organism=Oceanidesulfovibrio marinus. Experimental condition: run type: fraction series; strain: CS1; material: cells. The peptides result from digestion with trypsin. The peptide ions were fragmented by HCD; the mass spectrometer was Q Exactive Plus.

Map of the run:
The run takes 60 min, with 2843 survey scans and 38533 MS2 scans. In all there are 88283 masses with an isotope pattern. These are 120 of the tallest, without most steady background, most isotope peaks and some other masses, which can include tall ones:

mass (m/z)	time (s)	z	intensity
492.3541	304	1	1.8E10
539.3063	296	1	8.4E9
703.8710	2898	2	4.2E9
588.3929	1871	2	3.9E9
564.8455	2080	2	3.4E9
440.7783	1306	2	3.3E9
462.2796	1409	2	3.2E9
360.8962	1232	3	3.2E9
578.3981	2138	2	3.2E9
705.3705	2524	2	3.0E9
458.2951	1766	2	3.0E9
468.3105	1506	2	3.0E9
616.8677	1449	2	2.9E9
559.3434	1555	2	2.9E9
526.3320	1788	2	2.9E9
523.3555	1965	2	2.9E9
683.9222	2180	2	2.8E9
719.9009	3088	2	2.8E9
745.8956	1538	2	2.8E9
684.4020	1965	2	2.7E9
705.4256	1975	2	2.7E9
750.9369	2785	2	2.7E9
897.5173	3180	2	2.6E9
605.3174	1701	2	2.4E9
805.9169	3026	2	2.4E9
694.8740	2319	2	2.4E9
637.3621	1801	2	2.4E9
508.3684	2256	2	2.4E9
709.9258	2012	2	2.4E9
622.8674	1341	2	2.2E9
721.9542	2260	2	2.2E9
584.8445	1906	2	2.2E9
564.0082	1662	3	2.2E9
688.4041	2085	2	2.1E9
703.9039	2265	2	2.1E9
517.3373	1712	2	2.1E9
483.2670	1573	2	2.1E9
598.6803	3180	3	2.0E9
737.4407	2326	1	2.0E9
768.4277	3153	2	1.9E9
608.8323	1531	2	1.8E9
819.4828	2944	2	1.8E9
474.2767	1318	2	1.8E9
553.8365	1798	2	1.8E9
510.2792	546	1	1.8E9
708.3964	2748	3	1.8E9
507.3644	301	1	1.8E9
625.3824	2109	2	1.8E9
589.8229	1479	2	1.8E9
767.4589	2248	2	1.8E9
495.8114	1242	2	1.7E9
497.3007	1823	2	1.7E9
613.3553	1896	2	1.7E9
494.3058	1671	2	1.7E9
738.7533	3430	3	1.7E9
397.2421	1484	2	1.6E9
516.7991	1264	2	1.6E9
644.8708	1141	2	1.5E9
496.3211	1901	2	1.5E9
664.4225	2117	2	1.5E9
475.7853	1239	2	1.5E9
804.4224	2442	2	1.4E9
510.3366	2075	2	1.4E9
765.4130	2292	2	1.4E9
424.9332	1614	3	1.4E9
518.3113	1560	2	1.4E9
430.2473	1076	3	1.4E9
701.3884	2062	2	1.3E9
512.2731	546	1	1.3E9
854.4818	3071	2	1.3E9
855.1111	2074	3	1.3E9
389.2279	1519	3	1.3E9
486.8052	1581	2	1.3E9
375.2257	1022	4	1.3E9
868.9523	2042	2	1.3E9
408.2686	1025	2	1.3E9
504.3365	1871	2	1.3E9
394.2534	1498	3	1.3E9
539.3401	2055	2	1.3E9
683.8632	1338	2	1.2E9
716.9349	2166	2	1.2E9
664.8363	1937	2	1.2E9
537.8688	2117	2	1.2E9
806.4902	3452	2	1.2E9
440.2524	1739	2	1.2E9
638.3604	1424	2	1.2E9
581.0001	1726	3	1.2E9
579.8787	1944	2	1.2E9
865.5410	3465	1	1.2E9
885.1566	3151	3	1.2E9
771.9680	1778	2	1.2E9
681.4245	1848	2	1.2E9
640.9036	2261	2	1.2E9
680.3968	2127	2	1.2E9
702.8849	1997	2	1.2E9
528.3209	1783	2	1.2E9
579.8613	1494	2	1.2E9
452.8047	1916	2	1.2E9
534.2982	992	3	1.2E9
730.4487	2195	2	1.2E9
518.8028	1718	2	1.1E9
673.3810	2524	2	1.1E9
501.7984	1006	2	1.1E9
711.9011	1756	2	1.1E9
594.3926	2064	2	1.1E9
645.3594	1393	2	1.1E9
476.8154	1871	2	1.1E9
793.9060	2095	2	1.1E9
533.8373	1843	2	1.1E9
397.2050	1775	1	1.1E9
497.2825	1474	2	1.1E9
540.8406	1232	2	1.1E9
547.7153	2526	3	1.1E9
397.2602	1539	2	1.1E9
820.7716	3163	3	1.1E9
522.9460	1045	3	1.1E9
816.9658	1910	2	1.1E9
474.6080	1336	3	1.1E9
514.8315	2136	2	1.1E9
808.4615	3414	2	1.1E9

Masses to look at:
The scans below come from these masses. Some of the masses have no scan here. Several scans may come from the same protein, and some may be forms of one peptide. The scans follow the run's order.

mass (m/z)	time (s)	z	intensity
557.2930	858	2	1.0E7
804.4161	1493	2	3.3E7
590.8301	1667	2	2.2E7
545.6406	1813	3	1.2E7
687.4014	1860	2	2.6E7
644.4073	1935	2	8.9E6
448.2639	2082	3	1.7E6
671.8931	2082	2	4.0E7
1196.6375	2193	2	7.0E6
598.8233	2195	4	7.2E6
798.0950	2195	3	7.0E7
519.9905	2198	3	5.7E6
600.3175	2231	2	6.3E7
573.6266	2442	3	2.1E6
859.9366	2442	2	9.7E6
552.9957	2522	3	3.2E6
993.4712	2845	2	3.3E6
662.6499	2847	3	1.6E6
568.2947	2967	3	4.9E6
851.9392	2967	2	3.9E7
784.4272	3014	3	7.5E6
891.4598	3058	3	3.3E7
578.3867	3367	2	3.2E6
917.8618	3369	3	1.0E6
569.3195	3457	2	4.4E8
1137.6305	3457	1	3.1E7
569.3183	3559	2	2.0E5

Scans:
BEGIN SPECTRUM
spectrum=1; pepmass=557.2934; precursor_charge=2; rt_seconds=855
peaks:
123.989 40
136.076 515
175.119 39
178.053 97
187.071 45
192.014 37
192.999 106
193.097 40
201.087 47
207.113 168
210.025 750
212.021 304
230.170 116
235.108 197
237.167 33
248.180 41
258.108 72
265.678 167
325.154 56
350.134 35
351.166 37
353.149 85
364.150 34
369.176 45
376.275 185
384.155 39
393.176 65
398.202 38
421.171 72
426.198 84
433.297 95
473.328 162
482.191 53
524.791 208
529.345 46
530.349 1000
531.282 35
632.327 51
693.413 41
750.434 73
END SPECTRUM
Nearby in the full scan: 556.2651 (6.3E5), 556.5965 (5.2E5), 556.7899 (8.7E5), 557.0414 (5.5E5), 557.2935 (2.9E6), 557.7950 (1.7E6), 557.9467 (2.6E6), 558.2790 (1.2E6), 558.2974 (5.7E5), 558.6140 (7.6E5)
Sequence: YAEGYPGK(tmt), 99%
Source protein: Serine hydroxymethyltransferase (glyA, A0ABX6NE86)
Labelled peaks: 136.076 [Imm-Y], 187.071 [int(EG)], 201.087 [int(AE)], 207.113 [a2], 230.170 [tag ion], 235.108 [b2], 258.108 [int(AEG)], 350.134 [int(EGY)], 364.150 [b3], 376.275 [y1], 393.176 [a4], 421.171 [b4], 433.297 [y2], 530.349 [y3], 693.413 [y4], 750.434 [y5]

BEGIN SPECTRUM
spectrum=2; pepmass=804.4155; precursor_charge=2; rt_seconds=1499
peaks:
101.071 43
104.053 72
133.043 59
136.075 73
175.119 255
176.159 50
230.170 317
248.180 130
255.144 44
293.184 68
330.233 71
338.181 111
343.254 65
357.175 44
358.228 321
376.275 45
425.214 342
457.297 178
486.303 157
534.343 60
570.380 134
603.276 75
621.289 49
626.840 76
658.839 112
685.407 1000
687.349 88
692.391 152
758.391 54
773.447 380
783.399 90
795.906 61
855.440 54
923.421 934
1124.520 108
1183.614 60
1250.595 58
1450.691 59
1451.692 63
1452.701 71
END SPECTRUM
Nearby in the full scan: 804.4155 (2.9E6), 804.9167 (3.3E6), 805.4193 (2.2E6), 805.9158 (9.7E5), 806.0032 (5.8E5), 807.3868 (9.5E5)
Sequence: (tmt)-QVLDPTGAGDSYR, 99%
Source protein: Carbohydrate kinase family protein (DQK91_09390, A0A6P1ZHZ5)
Labelled peaks: 101.071 [Imm-Q], 136.075 [Imm-Y], 175.119 [y1], 230.170 [tag ion], 330.233 [a1], 338.181 [y2], 358.228 [b1], 425.214 [y3], 457.297 [b2], 570.380 [b3], 685.407 [b4], 795.906 [p-NH3^2], 923.421 [y9], 1183.614 [b10], 1250.595 [y12]

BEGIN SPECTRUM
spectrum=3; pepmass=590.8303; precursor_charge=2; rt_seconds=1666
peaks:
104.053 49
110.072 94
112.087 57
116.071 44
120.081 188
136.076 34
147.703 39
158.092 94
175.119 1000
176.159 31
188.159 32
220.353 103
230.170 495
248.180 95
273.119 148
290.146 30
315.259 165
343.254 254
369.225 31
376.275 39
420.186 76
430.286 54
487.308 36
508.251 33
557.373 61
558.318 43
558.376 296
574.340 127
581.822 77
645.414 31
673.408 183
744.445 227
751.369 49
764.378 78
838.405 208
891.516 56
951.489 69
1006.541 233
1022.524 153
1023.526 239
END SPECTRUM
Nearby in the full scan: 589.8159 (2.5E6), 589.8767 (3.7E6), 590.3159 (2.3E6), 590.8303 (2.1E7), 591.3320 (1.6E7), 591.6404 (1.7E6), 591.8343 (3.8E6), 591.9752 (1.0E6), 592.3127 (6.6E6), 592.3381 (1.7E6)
Sequence: (tmt)-ISGSVAFDR, 99%
Source protein: Carbohydrate kinase family protein (DQK91_09390, A0A6P1ZHZ5)
Labelled peaks: 112.087 [Imm-R-NH3], 120.081 [Imm-F], 158.092 [y1-NH3], 175.119 [y1], 230.170 [tag ion], 273.119 [y2-NH3], 290.146 [y2], 315.259 [a1], 343.254 [b1], 420.186 [y3-NH3], 430.286 [b2], 487.308 [b3], 508.251 [y4], 574.340 [b4], 581.822 [p-H2O^2], 645.414 [a5], 673.408 [b5], 744.445 [b6], 751.369 [y7], 838.405 [y8], 891.516 [b7], 1006.541 [b8]

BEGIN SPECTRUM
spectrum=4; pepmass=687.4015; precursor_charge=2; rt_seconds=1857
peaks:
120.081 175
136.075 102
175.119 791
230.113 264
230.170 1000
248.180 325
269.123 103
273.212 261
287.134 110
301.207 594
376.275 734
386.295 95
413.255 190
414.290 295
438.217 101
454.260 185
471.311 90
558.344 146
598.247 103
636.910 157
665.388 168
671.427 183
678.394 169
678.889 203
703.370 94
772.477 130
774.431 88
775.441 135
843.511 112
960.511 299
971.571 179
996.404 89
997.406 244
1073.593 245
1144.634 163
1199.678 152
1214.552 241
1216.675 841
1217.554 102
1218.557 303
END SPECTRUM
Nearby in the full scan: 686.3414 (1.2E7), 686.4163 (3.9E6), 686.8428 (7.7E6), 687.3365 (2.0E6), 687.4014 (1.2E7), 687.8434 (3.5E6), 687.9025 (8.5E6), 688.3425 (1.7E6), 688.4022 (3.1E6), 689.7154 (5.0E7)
Sequence: (tmt)-ALGSITAQVER, 99%
Source protein: HAMP domain-containing histidine kinase (DQK91_19350, A0A6P1ZAV0)
Labelled peaks: 175.119 [y1], 230.170 [tag ion], 273.212 [a1], 287.134 [y2-NH3], 301.207 [b1], 386.295 [a2], 414.290 [b2], 471.311 [b3], 558.344 [b4], 671.427 [b5], 678.394 [p-H2O^2], 678.889 [p-NH3^2], 703.370 [y6], 772.477 [b6], 843.511 [b7], 960.511 [y9], 971.571 [b8], 1073.593 [y10], 1199.678 [b10]

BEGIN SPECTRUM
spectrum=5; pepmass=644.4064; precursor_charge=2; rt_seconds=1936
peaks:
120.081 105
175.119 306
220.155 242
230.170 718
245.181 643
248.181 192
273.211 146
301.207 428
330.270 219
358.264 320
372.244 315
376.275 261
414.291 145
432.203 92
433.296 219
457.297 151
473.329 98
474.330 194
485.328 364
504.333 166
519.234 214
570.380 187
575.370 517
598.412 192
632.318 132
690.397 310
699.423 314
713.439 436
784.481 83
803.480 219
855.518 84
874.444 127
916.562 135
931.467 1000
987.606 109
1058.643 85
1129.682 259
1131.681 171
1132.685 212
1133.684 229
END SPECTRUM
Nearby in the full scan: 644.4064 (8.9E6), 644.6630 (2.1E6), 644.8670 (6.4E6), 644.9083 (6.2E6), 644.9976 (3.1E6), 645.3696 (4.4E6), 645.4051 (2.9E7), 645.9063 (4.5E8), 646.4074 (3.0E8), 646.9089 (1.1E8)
Sequence: (tmt)-AALIDAAGK(tmt), 99%
Source protein: TetR/AcrR family transcriptional regulator (E8L03_03130, A0ABX6NBL0)
Labelled peaks: 230.170 [tag ion], 273.211 [a1], 301.207 [b1], 358.264 [y1-H2O], 372.244 [b2], 376.275 [y1], 433.296 [y2], 485.328 [b3], 504.333 [y3], 575.370 [y4], 598.412 [b4], 690.397 [y5], 713.439 [b5], 784.481 [b6], 803.480 [y6], 855.518 [b7], 916.562 [y7], 987.606 [y8]

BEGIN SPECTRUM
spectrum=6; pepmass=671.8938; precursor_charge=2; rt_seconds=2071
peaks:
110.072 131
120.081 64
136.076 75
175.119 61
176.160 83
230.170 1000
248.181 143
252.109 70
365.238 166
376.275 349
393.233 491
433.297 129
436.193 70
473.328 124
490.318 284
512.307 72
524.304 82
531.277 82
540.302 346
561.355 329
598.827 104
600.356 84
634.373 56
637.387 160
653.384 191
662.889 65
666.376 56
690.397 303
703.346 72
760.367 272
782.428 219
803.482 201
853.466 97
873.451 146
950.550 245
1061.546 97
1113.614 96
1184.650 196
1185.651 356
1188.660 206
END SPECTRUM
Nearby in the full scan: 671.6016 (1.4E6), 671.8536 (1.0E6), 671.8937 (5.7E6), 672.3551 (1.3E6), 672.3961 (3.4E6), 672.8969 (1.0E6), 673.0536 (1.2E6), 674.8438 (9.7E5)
Sequence: (tmt)-YFIEAGGK(tmt), 99%
Source protein: Uncharacterized protein (DQK91_15585, A0A6P1ZGZ1)
Labelled peaks: 120.081 [Imm-F], 136.076 [Imm-Y], 230.170 [tag ion], 365.238 [a1], 376.275 [y1], 393.233 [b1], 433.297 [y2], 490.318 [y3], 512.307 [a2], 540.302 [b2], 561.355 [y4], 653.384 [b3], 662.889 [p-H2O^2], 690.397 [y5], 782.428 [b4], 803.482 [y6], 853.466 [b5], 950.550 [y7]

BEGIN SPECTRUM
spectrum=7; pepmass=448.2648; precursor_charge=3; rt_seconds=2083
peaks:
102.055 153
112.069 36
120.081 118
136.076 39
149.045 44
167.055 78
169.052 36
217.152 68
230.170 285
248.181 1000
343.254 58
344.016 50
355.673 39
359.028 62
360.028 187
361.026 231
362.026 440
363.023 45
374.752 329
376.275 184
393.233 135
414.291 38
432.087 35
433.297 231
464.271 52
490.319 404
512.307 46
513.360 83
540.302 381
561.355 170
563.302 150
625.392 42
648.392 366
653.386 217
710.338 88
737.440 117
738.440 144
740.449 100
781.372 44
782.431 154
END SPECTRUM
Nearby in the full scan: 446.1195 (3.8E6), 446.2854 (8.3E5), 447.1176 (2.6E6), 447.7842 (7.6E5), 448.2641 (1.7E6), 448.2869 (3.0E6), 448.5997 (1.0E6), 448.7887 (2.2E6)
The same neutral mass as scan 6, in a different charge state and at about the same time. Shared peaks include scan 6's b1, b2, b3, b4, y1, y2, y3 and y4.
Sequence: (tmt)-YFIEAGGK(tmt), 99%
Source protein: Uncharacterized protein (DQK91_15585, A0A6P1ZGZ1)
Labelled peaks: 102.055 [Imm-E], 120.081 [Imm-F], 136.076 [Imm-Y], 217.152 [y2^2], 230.170 [tag ion], 376.275 [y1], 393.233 [b1], 433.297 [y2], 490.319 [y3], 512.307 [a2], 540.302 [b2], 561.355 [y4], 625.392 [a3], 653.386 [b3], 782.431 [b4]

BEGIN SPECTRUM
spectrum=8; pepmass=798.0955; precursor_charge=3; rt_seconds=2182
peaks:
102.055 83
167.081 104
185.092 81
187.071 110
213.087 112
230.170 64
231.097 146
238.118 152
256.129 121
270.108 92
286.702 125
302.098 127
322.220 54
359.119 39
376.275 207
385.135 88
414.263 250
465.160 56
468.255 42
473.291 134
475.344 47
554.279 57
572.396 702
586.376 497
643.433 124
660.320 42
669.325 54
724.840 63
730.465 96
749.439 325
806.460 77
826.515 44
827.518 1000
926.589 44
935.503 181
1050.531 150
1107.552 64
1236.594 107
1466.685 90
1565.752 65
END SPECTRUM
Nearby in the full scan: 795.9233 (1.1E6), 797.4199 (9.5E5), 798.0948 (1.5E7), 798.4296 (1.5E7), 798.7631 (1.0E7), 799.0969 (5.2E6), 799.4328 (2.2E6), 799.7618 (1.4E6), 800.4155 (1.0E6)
Sequence: (tmt)-GSVIYGEN(deam)GETEVPSAPVK(tmt), 99%
Source protein: Carbohydrate kinase family protein (DQK91_09390, A0A6P1ZHZ5)
Labelled peaks: 102.055 [Imm-E], 167.081 [int(PS-H2O)], 185.092 [int(PS)], 187.071 [int(GE)], 213.087 [int(ET-H2O)], 230.170 [tag ion], 231.097 [int(ET)], 238.118 [int(PSA-H2O)], 256.129 [int(PSA)], 286.702 [y3^2], 302.098 [int(GEN(deam))], 322.220 [y4^2], 359.119 [int(GEN(deam)G)], 376.275 [y1], 414.263 [y6^2], 465.160 [int(YGEN(deam))], 473.291 [b3], 475.344 [y2], 572.396 [y3], 586.376 [b4], 643.433 [y4], 730.465 [y5], 749.439 [b5], 806.460 [b6], 827.518 [y6], 926.589 [y7], 935.503 [b7], 1050.531 [b8], 1107.552 [b9], 1236.594 [b10], 1466.685 [b12], 1565.752 [b13]

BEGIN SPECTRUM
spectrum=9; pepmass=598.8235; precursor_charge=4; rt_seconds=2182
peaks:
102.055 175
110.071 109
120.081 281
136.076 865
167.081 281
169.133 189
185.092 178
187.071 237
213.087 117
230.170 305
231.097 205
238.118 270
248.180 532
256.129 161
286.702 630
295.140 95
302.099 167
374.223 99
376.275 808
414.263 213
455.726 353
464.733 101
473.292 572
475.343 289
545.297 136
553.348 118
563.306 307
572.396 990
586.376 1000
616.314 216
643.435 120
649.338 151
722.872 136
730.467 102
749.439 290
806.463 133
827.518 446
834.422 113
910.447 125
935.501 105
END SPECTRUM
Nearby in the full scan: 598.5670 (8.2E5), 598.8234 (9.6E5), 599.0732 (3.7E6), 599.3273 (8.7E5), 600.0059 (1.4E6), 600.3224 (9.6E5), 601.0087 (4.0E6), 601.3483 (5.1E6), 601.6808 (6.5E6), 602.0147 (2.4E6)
Same neutral mass as scan 8, at another charge and at about the same time. Shared peaks include that scan's y1, y2, y3, y3^2, y4, y5, y6 and y6^2.
Sequence: (tmt)-GSVIYGEN(deam)GETEVPSAPVK(tmt), 90%
Source protein: Carbohydrate kinase family protein (DQK91_09390, A0A6P1ZHZ5)
Labelled peaks: 102.055 [Imm-E], 136.076 [Imm-Y], 167.081 [int(PS-H2O)], 185.092 [int(PS)], 187.071 [int(GE)], 213.087 [int(ET-H2O)], 230.170 [tag ion], 231.097 [int(ET)], 238.118 [int(PSA-H2O)], 256.129 [int(PSA)], 286.702 [y3^2], 302.099 [int(GEN(deam))], 374.223 [b2], 376.275 [y1], 414.263 [y6^2], 473.292 [b3], 475.343 [y2], 572.396 [y3], 586.376 [b4], 643.435 [y4], 730.467 [y5], 749.439 [b5], 806.463 [b6], 827.518 [y6], 935.501 [b7]

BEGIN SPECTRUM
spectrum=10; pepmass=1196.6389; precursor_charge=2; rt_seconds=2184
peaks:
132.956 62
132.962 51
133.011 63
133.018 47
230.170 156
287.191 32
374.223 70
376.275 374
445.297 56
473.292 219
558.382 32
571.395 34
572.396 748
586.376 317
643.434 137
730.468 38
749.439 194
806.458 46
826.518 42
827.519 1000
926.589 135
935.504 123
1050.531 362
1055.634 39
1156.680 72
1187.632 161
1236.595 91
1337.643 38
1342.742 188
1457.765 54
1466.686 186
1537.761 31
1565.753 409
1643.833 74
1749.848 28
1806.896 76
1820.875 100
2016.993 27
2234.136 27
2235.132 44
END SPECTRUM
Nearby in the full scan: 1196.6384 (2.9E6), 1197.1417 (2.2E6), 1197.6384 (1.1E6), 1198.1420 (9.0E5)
Same neutral mass as scan 8, in a different charge state and at about the same time. Shared peaks include that scan's b12, b13, y1, y3, y4, y5, y6 and y7.
Sequence: (tmt)-GSVIYGEN(deam)GETEVPSAPVK(tmt), 99%
Source protein: Carbohydrate kinase family protein (DQK91_09390, A0A6P1ZHZ5)
Labelled peaks: 230.170 [tag ion], 287.191 [b1], 374.223 [b2], 376.275 [y1], 445.297 [a3], 473.292 [b3], 558.382 [a4], 572.396 [y3], 586.376 [b4], 643.434 [y4], 730.468 [y5], 749.439 [b5], 806.458 [b6], 827.519 [y6], 926.589 [y7], 935.504 [b7], 1050.531 [b8], 1055.634 [y8], 1156.680 [y9], 1187.632 [p-H2O^2], 1236.595 [b10], 1337.643 [b11], 1342.742 [y11], 1457.765 [y12], 1466.686 [b12], 1537.761 [a13], 1565.753 [b13], 1643.833 [y14], 1749.848 [b15], 1806.896 [y15], 1820.875 [b16], 2016.993 [b18]

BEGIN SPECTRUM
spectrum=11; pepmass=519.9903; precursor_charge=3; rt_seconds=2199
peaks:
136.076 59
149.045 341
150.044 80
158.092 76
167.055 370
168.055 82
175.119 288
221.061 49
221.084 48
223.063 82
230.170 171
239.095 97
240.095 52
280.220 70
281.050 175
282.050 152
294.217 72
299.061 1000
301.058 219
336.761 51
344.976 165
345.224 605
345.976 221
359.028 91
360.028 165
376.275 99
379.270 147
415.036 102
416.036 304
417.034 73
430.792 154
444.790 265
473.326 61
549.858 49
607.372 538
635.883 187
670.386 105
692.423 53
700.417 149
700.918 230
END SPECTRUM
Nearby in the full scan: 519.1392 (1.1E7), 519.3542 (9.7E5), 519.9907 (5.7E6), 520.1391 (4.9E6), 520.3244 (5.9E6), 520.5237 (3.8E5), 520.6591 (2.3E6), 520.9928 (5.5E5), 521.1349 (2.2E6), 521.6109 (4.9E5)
Sequence: (tmt)-K(tmt)LGMPLDGIR, 99%
Source protein: Carbohydrate kinase family protein (DQK91_09390, A0A6P1ZHZ5)
Labelled peaks: 158.092 [y1-NH3], 175.119 [y1], 230.170 [tag ion], 294.217 [b1^2], 345.224 [y3], 379.270 [b3^2], 444.790 [b4^2], 549.858 [b6^2], 607.372 [b7^2], 635.883 [b8^2], 670.386 [y6], 692.423 [b9^2]

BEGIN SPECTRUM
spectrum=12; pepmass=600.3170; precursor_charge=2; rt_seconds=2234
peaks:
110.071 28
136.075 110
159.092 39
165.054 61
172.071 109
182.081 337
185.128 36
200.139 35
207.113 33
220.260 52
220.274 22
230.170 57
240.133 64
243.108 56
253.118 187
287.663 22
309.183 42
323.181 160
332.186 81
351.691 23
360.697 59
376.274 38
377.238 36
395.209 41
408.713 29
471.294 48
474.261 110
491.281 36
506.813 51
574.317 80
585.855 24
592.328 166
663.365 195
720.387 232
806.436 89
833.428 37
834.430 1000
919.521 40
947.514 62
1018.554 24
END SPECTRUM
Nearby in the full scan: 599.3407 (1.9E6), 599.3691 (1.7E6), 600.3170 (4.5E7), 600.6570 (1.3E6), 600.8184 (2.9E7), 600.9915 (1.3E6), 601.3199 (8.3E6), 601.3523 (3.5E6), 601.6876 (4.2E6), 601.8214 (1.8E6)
Sequence: (tmt)-FGGTAGNIAY, 99%
Source protein: Carbohydrate kinase family protein (DQK91_09390, A0A6P1ZHZ5)
Labelled peaks: 136.075 [Imm-Y], 172.071 [int(GN)], 182.081 [y1], 185.128 [int(IA)], 230.170 [tag ion], 243.108 [int(AGN)], 253.118 [y2], 377.238 [b1], 491.281 [b3], 574.317 [b4-H2O], 592.328 [b4], 663.365 [b5], 720.387 [b6], 806.436 [a7], 834.430 [b7], 919.521 [a8], 947.514 [b8], 1018.554 [b9]

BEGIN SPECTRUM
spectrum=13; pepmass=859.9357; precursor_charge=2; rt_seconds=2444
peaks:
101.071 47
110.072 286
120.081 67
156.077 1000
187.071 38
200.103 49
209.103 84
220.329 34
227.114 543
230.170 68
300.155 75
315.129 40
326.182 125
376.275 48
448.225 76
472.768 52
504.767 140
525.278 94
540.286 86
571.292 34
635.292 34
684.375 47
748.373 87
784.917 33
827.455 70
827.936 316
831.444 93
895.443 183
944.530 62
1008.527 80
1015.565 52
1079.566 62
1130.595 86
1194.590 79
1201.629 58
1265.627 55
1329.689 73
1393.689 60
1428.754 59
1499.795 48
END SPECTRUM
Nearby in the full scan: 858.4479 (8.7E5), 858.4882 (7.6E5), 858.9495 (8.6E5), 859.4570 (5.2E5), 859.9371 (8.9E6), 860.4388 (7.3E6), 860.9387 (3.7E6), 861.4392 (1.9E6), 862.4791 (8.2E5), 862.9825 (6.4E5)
Sequence: (tmt)-M(ox)EELFLADAQVAH, 99%
Source protein: Serine hydroxymethyltransferase (glyA, A0ABX6NE86)
Labelled peaks: 101.071 [Imm-Q], 110.072 [Imm-H], 120.081 [Imm-F], 156.077 [y1], 187.071 [int(AD)], 200.103 [int(AQ)], 209.103 [y2-H2O], 227.114 [y2], 230.170 [tag ion], 300.155 [int(LAD)], 315.129 [int(DAQ)], 326.182 [y3], 525.278 [y5], 571.292 [b3-CH4SO], 635.292 [b3], 684.375 [b4-CH4SO], 748.373 [b4], 827.936 [p-CH4SO^2], 831.444 [b5-CH4SO], 895.443 [b5], 944.530 [b6-CH4SO], 1008.527 [b6], 1015.565 [b7-CH4SO], 1079.566 [b7], 1130.595 [b8-CH4SO], 1194.590 [b8], 1201.629 [b9-CH4SO], 1265.627 [b9], 1329.689 [b10-CH4SO], 1393.689 [b10], 1428.754 [b11-CH4SO], 1499.795 [b12-CH4SO]

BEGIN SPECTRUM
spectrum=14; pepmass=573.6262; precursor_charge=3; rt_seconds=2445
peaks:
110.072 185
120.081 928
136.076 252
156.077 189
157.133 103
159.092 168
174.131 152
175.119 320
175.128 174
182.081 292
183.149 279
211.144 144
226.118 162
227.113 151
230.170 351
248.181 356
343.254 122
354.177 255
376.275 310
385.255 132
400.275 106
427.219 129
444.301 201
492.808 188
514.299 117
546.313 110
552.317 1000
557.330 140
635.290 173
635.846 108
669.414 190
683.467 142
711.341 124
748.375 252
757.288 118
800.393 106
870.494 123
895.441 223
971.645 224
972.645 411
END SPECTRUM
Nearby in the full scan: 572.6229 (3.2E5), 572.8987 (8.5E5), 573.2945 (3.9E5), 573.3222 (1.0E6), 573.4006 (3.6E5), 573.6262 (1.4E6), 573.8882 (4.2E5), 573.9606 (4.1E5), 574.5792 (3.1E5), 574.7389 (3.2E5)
Same neutral mass as scan 13, at another charge and at about the same time. Recurring here: scan 13's b3, b4, b5, y1 and y2.
Sequence: (tmt)-M(ox)EELFLADAQVAH, 99%
Source protein: Serine hydroxymethyltransferase (glyA, A0ABX6NE86)
Labelled peaks: 110.072 [Imm-H], 120.081 [Imm-F], 156.077 [y1], 227.113 [y2], 230.170 [tag ion], 635.290 [b3], 711.341 [y7], 748.375 [b4], 895.441 [b5]

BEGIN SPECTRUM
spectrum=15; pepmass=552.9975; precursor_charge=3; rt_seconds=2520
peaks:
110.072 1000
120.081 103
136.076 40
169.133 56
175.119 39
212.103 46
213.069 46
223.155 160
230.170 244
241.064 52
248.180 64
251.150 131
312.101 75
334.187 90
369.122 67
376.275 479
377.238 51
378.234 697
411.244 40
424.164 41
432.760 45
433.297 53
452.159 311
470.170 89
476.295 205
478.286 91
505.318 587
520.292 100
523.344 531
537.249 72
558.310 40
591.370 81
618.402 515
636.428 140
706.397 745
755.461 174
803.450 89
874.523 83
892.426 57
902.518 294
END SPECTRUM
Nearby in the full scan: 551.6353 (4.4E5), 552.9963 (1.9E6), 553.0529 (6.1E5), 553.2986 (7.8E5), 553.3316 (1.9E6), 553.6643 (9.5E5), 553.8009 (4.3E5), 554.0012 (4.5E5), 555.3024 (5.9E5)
Sequence: (tmt)-FTIDPVHIEK(tmt), 99%
Source protein: Carbohydrate kinase family protein (DQK91_09390, A0A6P1ZHZ5)
Labelled peaks: 110.072 [Imm-H], 120.081 [Imm-F], 223.155 [int(HI-CO)], 230.170 [tag ion], 251.150 [int(HI)], 334.187 [int(PVH)], 376.275 [y1], 377.238 [b1], 378.234 [y4^2], 476.295 [y6^2], 478.286 [b2], 505.318 [y2], 520.292 [b7^2], 591.370 [b3], 618.402 [y3], 706.397 [b4], 755.461 [y4], 803.450 [b5], 874.523 [a6], 902.518 [b6]

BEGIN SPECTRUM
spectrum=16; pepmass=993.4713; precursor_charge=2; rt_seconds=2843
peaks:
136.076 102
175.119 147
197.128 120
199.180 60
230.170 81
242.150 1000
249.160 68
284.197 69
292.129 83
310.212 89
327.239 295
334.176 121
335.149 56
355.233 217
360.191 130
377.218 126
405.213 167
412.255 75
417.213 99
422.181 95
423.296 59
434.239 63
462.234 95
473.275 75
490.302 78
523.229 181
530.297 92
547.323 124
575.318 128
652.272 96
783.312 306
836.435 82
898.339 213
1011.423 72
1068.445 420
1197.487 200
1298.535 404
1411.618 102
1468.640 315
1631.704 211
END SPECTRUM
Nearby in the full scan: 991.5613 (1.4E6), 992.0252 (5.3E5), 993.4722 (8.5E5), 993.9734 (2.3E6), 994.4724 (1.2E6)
Sequence: AGLIYGLTEGLDMETSC(cam)R, 99%
Source protein: Carbohydrate kinase family protein (DQK91_09390, A0A6P1ZHZ5)
Labelled peaks: 136.076 [Imm-Y], 175.119 [y1], 242.150 [b3], 284.197 [int(GLI)], 327.239 [a4], 334.176 [int(IYG)], 335.149 [y2], 355.233 [b4], 422.181 [y3], 523.229 [y4], 547.323 [a6], 575.318 [b6], 652.272 [y5], 783.312 [y6], 898.339 [y7], 1011.423 [y8], 1068.445 [y9], 1197.487 [y10], 1298.535 [y11], 1411.618 [y12], 1468.640 [y13], 1631.704 [y14]

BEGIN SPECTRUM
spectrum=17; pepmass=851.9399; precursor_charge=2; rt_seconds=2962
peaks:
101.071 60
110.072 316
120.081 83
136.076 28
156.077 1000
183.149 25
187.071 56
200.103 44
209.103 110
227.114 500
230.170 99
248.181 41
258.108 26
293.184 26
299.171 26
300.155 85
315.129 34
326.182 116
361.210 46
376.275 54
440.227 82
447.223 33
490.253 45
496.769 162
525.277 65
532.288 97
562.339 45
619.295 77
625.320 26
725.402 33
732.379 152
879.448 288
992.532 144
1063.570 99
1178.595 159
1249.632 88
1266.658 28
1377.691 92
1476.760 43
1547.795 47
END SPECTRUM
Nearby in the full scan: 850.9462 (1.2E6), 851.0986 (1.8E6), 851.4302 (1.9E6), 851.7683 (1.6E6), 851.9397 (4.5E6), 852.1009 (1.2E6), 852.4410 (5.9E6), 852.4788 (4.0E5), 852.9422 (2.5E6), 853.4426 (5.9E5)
Compared with scan 14, the neutral mass is about 15.99 Da lighter. Shared peaks include scan 14's y1 and y2. Moved by the same mass: that scan's b3 to 619.295, b4 to 732.379, b5 to 879.448.
Sequence: (tmt)-MEELFLADAQVAH, 99%
Source protein: Serine hydroxymethyltransferase (glyA, A0ABX6NE86)
Labelled peaks: 101.071 [Imm-Q], 110.072 [Imm-H], 120.081 [Imm-F], 156.077 [y1], 187.071 [int(AD)], 200.103 [int(AQ)], 209.103 [y2-H2O], 227.114 [y2], 230.170 [tag ion], 258.108 [int(ADA)], 299.171 [int(AQV)], 300.155 [int(LAD)], 315.129 [int(DAQ)], 326.182 [y3], 361.210 [b1], 447.223 [int(FLAD)], 490.253 [b2], 525.277 [y5], 619.295 [b3], 732.379 [b4], 879.448 [b5], 992.532 [b6], 1063.570 [b7], 1178.595 [b8], 1249.632 [b9], 1377.691 [b10], 1476.760 [b11], 1547.795 [b12]

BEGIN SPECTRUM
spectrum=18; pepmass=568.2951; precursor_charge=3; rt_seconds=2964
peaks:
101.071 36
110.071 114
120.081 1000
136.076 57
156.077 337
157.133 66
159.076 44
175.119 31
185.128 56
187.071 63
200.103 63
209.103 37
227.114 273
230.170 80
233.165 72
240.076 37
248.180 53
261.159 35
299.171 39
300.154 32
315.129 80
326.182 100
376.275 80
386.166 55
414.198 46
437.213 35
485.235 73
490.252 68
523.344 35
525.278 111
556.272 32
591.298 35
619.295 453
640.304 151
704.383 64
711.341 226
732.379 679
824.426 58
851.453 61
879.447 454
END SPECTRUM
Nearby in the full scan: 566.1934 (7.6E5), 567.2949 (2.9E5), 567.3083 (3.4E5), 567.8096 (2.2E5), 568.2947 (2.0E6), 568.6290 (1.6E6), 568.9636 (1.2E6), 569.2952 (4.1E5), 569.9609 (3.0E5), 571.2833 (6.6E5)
The same neutral mass as scan 17, at another charge and at about the same time. The peaks in common include that scan's b2, b3, b4, b5, y1, y2, y3 and y5.
Sequence: (tmt)-MEELFLADAQVAH, 99%
Source protein: Serine hydroxymethyltransferase (glyA, A0ABX6NE86)
Labelled peaks: 101.071 [Imm-Q], 110.071 [Imm-H], 120.081 [Imm-F], 156.077 [y1], 157.133 [int(LA-CO)], 159.076 [int(AD-CO)], 185.128 [int(LA)], 187.071 [int(AD)], 200.103 [int(AQ)], 209.103 [y2-H2O], 227.114 [y2], 230.170 [tag ion], 233.165 [int(LF-CO)], 261.159 [int(LF)], 299.171 [int(AQV)], 300.154 [int(LAD)], 315.129 [int(DAQ)], 326.182 [y3], 386.166 [int(ADAQ)], 414.198 [int(DAQV)], 437.213 [y4-NH3], 490.252 [b2], 525.278 [y5], 591.298 [a3], 619.295 [b3], 640.304 [y6], 704.383 [a4], 711.341 [y7], 732.379 [b4], 824.426 [y8], 851.453 [a5], 879.447 [b5]

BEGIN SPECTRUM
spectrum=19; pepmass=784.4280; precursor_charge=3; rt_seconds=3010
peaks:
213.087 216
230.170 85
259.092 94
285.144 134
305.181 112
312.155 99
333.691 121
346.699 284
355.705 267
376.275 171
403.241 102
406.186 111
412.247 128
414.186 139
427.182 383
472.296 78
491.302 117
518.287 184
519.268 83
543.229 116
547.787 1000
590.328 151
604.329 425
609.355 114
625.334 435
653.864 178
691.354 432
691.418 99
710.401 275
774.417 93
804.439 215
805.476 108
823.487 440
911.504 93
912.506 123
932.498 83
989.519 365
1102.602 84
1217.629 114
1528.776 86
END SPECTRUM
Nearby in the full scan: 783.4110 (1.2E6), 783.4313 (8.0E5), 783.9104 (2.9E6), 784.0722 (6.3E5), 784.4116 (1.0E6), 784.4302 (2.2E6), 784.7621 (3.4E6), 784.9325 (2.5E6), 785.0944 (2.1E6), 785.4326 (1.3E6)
Sequence: (tmt)-LEHTLPDVDLGQITALAC(cam)R, 99%
Source protein: HAMP domain-containing histidine kinase (DQK91_19350, A0A6P1ZAV0)
Labelled peaks: 213.087 [int(PD)], 230.170 [tag ion], 305.181 [b3^2], 312.155 [int(PDV)], 346.699 [b4-H2O^2], 355.705 [b4^2], 403.241 [b5-H2O^2], 406.186 [y3], 412.247 [b5^2], 427.182 [int(PDVD)], 472.296 [b2], 518.287 [b7^2], 519.268 [y4], 609.355 [b3], 625.334 [b9^2], 691.354 [y6], 710.401 [b4], 774.417 [b12^2], 804.439 [y7], 805.476 [b5-H2O], 823.487 [b5], 932.498 [y8], 989.519 [y9], 1102.602 [y10], 1217.629 [y11], 1528.776 [y14]

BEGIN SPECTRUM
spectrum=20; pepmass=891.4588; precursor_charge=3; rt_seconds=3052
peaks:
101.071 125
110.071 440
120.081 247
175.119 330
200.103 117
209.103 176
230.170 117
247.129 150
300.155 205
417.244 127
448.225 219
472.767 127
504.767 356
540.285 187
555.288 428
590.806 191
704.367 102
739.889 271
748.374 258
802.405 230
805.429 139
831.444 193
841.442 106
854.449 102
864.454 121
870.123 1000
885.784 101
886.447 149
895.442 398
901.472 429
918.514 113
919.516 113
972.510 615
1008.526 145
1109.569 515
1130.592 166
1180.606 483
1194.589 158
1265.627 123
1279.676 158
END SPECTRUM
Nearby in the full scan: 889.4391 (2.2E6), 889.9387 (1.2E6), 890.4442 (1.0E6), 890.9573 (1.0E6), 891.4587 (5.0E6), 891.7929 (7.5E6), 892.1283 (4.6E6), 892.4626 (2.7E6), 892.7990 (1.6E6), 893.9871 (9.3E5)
Compared with scan 13, the neutral mass is about 953.50 Da heavier. Shared peaks include scan 13's b4, b5, b6, b8 and b9. Shifted by that mass: that scan's y1 to 1109.569 (y9 here), y2 to 1180.606 (y10 here), y3 to 1279.676 (y11 here).
Sequence: (tmt)-M(ox)EELFLADAQVAHAVQQEIER, 99%
Source protein: Serine hydroxymethyltransferase (glyA, A0ABX6NE86)
Labelled peaks: 101.071 [Imm-Q], 110.071 [Imm-H], 120.081 [Imm-F], 175.119 [y1], 200.103 [int(AQ)], 209.103 [int(AH)], 230.170 [tag ion], 300.155 [int(LAD)], 417.244 [y3], 555.288 [y9^2], 590.806 [y10^2], 704.367 [y12^2], 739.889 [y13^2], 748.374 [b4], 802.405 [y6], 831.444 [b5-CH4SO], 870.123 [p-CH4SO^3], 885.784 [p-NH3^3], 886.447 [b14^2], 895.442 [b5], 901.472 [y7], 972.510 [y8], 1008.526 [b6], 1109.569 [y9], 1130.592 [b8-CH4SO], 1180.606 [y10], 1194.589 [b8], 1265.627 [b9], 1279.676 [y11]

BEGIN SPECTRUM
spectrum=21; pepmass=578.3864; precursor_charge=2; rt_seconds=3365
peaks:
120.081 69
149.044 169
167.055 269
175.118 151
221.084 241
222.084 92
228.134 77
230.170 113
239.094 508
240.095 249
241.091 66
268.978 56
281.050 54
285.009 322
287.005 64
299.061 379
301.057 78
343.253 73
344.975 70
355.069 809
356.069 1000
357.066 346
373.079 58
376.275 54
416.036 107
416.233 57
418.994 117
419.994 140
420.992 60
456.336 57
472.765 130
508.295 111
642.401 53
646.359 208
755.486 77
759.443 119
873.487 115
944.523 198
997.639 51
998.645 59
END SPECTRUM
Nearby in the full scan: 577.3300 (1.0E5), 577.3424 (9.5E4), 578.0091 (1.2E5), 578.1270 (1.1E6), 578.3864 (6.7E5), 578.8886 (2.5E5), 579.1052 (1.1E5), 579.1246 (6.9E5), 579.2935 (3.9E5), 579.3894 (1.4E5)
Sequence: (tmt)-ADLLLILR, 90%
Source protein: TetR/AcrR family transcriptional regulator (E8L03_03130, A0ABX6NBL0)
Labelled peaks: 175.118 [y1], 230.170 [tag ion], 416.233 [b2], 642.401 [b4], 755.486 [b5]

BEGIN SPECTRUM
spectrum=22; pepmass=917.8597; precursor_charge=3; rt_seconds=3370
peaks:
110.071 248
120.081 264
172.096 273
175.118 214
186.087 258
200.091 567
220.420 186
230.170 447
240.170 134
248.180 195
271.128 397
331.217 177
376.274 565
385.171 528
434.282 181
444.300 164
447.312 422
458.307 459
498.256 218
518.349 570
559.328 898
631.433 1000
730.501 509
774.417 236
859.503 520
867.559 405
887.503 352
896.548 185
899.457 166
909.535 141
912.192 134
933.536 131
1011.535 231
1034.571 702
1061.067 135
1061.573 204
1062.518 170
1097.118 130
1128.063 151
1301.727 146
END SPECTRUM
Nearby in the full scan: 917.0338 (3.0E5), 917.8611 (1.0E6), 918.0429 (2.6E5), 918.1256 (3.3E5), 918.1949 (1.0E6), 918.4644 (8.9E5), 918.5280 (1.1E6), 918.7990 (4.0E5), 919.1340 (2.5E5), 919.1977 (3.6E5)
Sequence: (tmt)-TLN(deam)SQIFPGIQGGPLMHVIAAK(tmt), 99%
Source protein: Serine hydroxymethyltransferase (glyA, A0ABX6NE86)
Labelled peaks: 110.071 [Imm-H], 120.081 [Imm-F], 186.087 [int(QG)], 230.170 [tag ion], 331.217 [b1], 376.274 [y1], 434.282 [y6^2], 444.300 [b2], 447.312 [y2], 518.349 [y3], 559.328 [b3], 631.433 [y4], 730.501 [y5], 774.417 [b5], 859.503 [y15^2], 867.559 [y6], 887.503 [b6], 1011.535 [b17^2], 1034.571 [b7], 1061.067 [b18^2], 1061.573 [b18^2 isotope], 1097.118 [y19^2], 1301.727 [b10]

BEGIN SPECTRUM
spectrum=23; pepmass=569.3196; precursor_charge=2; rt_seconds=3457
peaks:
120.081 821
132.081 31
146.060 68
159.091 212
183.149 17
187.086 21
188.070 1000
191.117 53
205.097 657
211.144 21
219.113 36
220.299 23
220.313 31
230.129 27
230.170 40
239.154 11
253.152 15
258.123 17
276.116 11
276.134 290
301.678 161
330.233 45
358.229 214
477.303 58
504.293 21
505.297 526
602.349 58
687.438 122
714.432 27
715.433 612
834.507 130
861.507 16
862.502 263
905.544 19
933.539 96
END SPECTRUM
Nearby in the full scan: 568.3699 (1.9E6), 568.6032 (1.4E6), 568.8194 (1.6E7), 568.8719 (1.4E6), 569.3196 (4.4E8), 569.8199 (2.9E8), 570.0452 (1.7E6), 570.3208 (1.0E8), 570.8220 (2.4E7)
Sequence: (tmt)-QFPLFAW, 99%
Source protein: Serine hydroxymethyltransferase (glyA, A0ABX6NE86)
Labelled peaks: 120.081 [Imm-F], 159.091 [Imm-W], 183.149 [int(PL-CO)], 187.086 [y1-H2O], 191.117 [int(FA-CO)], 205.097 [y1], 211.144 [int(PL)], 219.113 [int(FA)], 230.170 [tag ion], 258.123 [y2-H2O], 276.134 [y2], 330.233 [a1], 358.229 [b1], 477.303 [a2], 505.297 [b2], 602.349 [b3], 687.438 [a4], 715.433 [b4], 834.507 [a5], 862.502 [b5], 905.544 [a6], 933.539 [b6]

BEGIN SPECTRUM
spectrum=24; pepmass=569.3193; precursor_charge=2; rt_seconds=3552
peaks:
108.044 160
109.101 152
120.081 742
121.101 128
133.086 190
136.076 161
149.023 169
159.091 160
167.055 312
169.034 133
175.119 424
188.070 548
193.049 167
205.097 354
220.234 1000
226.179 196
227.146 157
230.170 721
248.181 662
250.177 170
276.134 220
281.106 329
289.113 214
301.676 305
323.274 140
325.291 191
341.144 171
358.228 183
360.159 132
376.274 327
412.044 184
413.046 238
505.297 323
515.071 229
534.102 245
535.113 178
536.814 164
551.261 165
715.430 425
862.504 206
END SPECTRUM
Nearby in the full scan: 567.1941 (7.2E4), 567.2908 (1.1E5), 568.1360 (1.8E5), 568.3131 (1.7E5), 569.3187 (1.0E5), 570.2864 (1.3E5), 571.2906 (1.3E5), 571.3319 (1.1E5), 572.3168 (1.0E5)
Same precursor as scan 23, but 2 min later. The peaks in common include that scan's b1, b2, b4, b5, y1 and y2.
Sequence: (tmt)-QFPLFAW, 95%
Source protein: Serine hydroxymethyltransferase (glyA, A0ABX6NE86)
Labelled peaks: 120.081 [Imm-F], 159.091 [Imm-W], 205.097 [y1], 230.170 [tag ion], 276.134 [y2], 358.228 [b1], 505.297 [b2], 715.430 [b4], 862.504 [b5]

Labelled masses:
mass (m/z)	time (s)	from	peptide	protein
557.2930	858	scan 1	YAEGYPGK(tmt)	glyA
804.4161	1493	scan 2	(tmt)-QVLDPTGAGDSYR	Carbohydrate kinase family protein (A0A6P1ZHZ5)
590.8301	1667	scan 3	(tmt)-ISGSVAFDR	Carbohydrate kinase family protein (A0A6P1ZHZ5)
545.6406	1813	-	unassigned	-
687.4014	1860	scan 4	(tmt)-ALGSITAQVER	HAMP domain-containing histidine kinase (A0A6P1ZAV0)
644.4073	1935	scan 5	(tmt)-AALIDAAGK(tmt)	TetR/AcrR family transcriptional regulator (A0ABX6NBL0)
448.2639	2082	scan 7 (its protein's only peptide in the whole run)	(tmt)-YFIEAGGK(tmt)	Uncharacterized protein (A0A6P1ZGZ1) (rests on one peptide)
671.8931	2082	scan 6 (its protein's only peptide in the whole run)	(tmt)-YFIEAGGK(tmt)	Uncharacterized protein (A0A6P1ZGZ1) (rests on one peptide)
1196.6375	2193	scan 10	(tmt)-GSVIYGEN(deam)GETEVPSAPVK(tmt)	Carbohydrate kinase family protein (A0A6P1ZHZ5)
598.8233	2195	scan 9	(tmt)-GSVIYGEN(deam)GETEVPSAPVK(tmt)	Carbohydrate kinase family protein (A0A6P1ZHZ5)
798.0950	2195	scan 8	(tmt)-GSVIYGEN(deam)GETEVPSAPVK(tmt)	Carbohydrate kinase family protein (A0A6P1ZHZ5)
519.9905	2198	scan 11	(tmt)-K(tmt)LGMPLDGIR	Carbohydrate kinase family protein (A0A6P1ZHZ5)
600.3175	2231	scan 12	(tmt)-FGGTAGNIAY	Carbohydrate kinase family protein (A0A6P1ZHZ5)
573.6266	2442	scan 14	(tmt)-M(ox)EELFLADAQVAH	glyA
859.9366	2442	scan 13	(tmt)-M(ox)EELFLADAQVAH	glyA
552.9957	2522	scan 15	(tmt)-FTIDPVHIEK(tmt)	Carbohydrate kinase family protein (A0A6P1ZHZ5)
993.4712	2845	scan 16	AGLIYGLTEGLDMETSC(cam)R	Carbohydrate kinase family protein (A0A6P1ZHZ5)
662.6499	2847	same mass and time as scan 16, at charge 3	AGLIYGLTEGLDMETSC(cam)R	Carbohydrate kinase family protein (A0A6P1ZHZ5)
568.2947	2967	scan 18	(tmt)-MEELFLADAQVAH	glyA
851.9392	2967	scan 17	(tmt)-MEELFLADAQVAH	glyA
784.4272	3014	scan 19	(tmt)-LEHTLPDVDLGQITALAC(cam)R	HAMP domain-containing histidine kinase (A0A6P1ZAV0)
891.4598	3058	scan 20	(tmt)-M(ox)EELFLADAQVAHAVQQEIER	glyA
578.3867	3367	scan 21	(tmt)-ADLLLILR	TetR/AcrR family transcriptional regulator (A0ABX6NBL0)
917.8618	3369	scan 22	(tmt)-TLN(deam)SQIFPGIQGGPLMHVIAAK(tmt)	glyA
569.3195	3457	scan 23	(tmt)-QFPLFAW	glyA
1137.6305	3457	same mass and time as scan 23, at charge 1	(tmt)-QFPLFAW	glyA
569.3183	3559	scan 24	(tmt)-QFPLFAW	glyA

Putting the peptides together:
- Scans 1, 13, 14, 17, 18, 20, 22, 23 and 24: 5 peptides of Serine hydroxymethyltransferase (glyA, A0ABX6NE86). These scans cover residues 1-21, 51-58, 245-266 and 406-412 of its 412 residues.
- Scans 2, 3, 8, 9, 10, 11, 12, 15 and 16: 7 peptides of Carbohydrate kinase family protein (DQK91_09390, A0A6P1ZHZ5). These scans cover residues 5-13, 46-55, 83-92, 127-136 and 225-274 of its 311 residues.
- Scans 4 and 19: 2 peptides of HAMP domain-containing histidine kinase (DQK91_19350, A0A6P1ZAV0). These scans cover residues 63-73 and 92-110 of its 224 residues.
- Scans 5 and 21: 2 peptides of TetR/AcrR family transcriptional regulator (E8L03_03130, A0ABX6NBL0). These scans cover residues 33-41 and 75-82 of its 214 residues.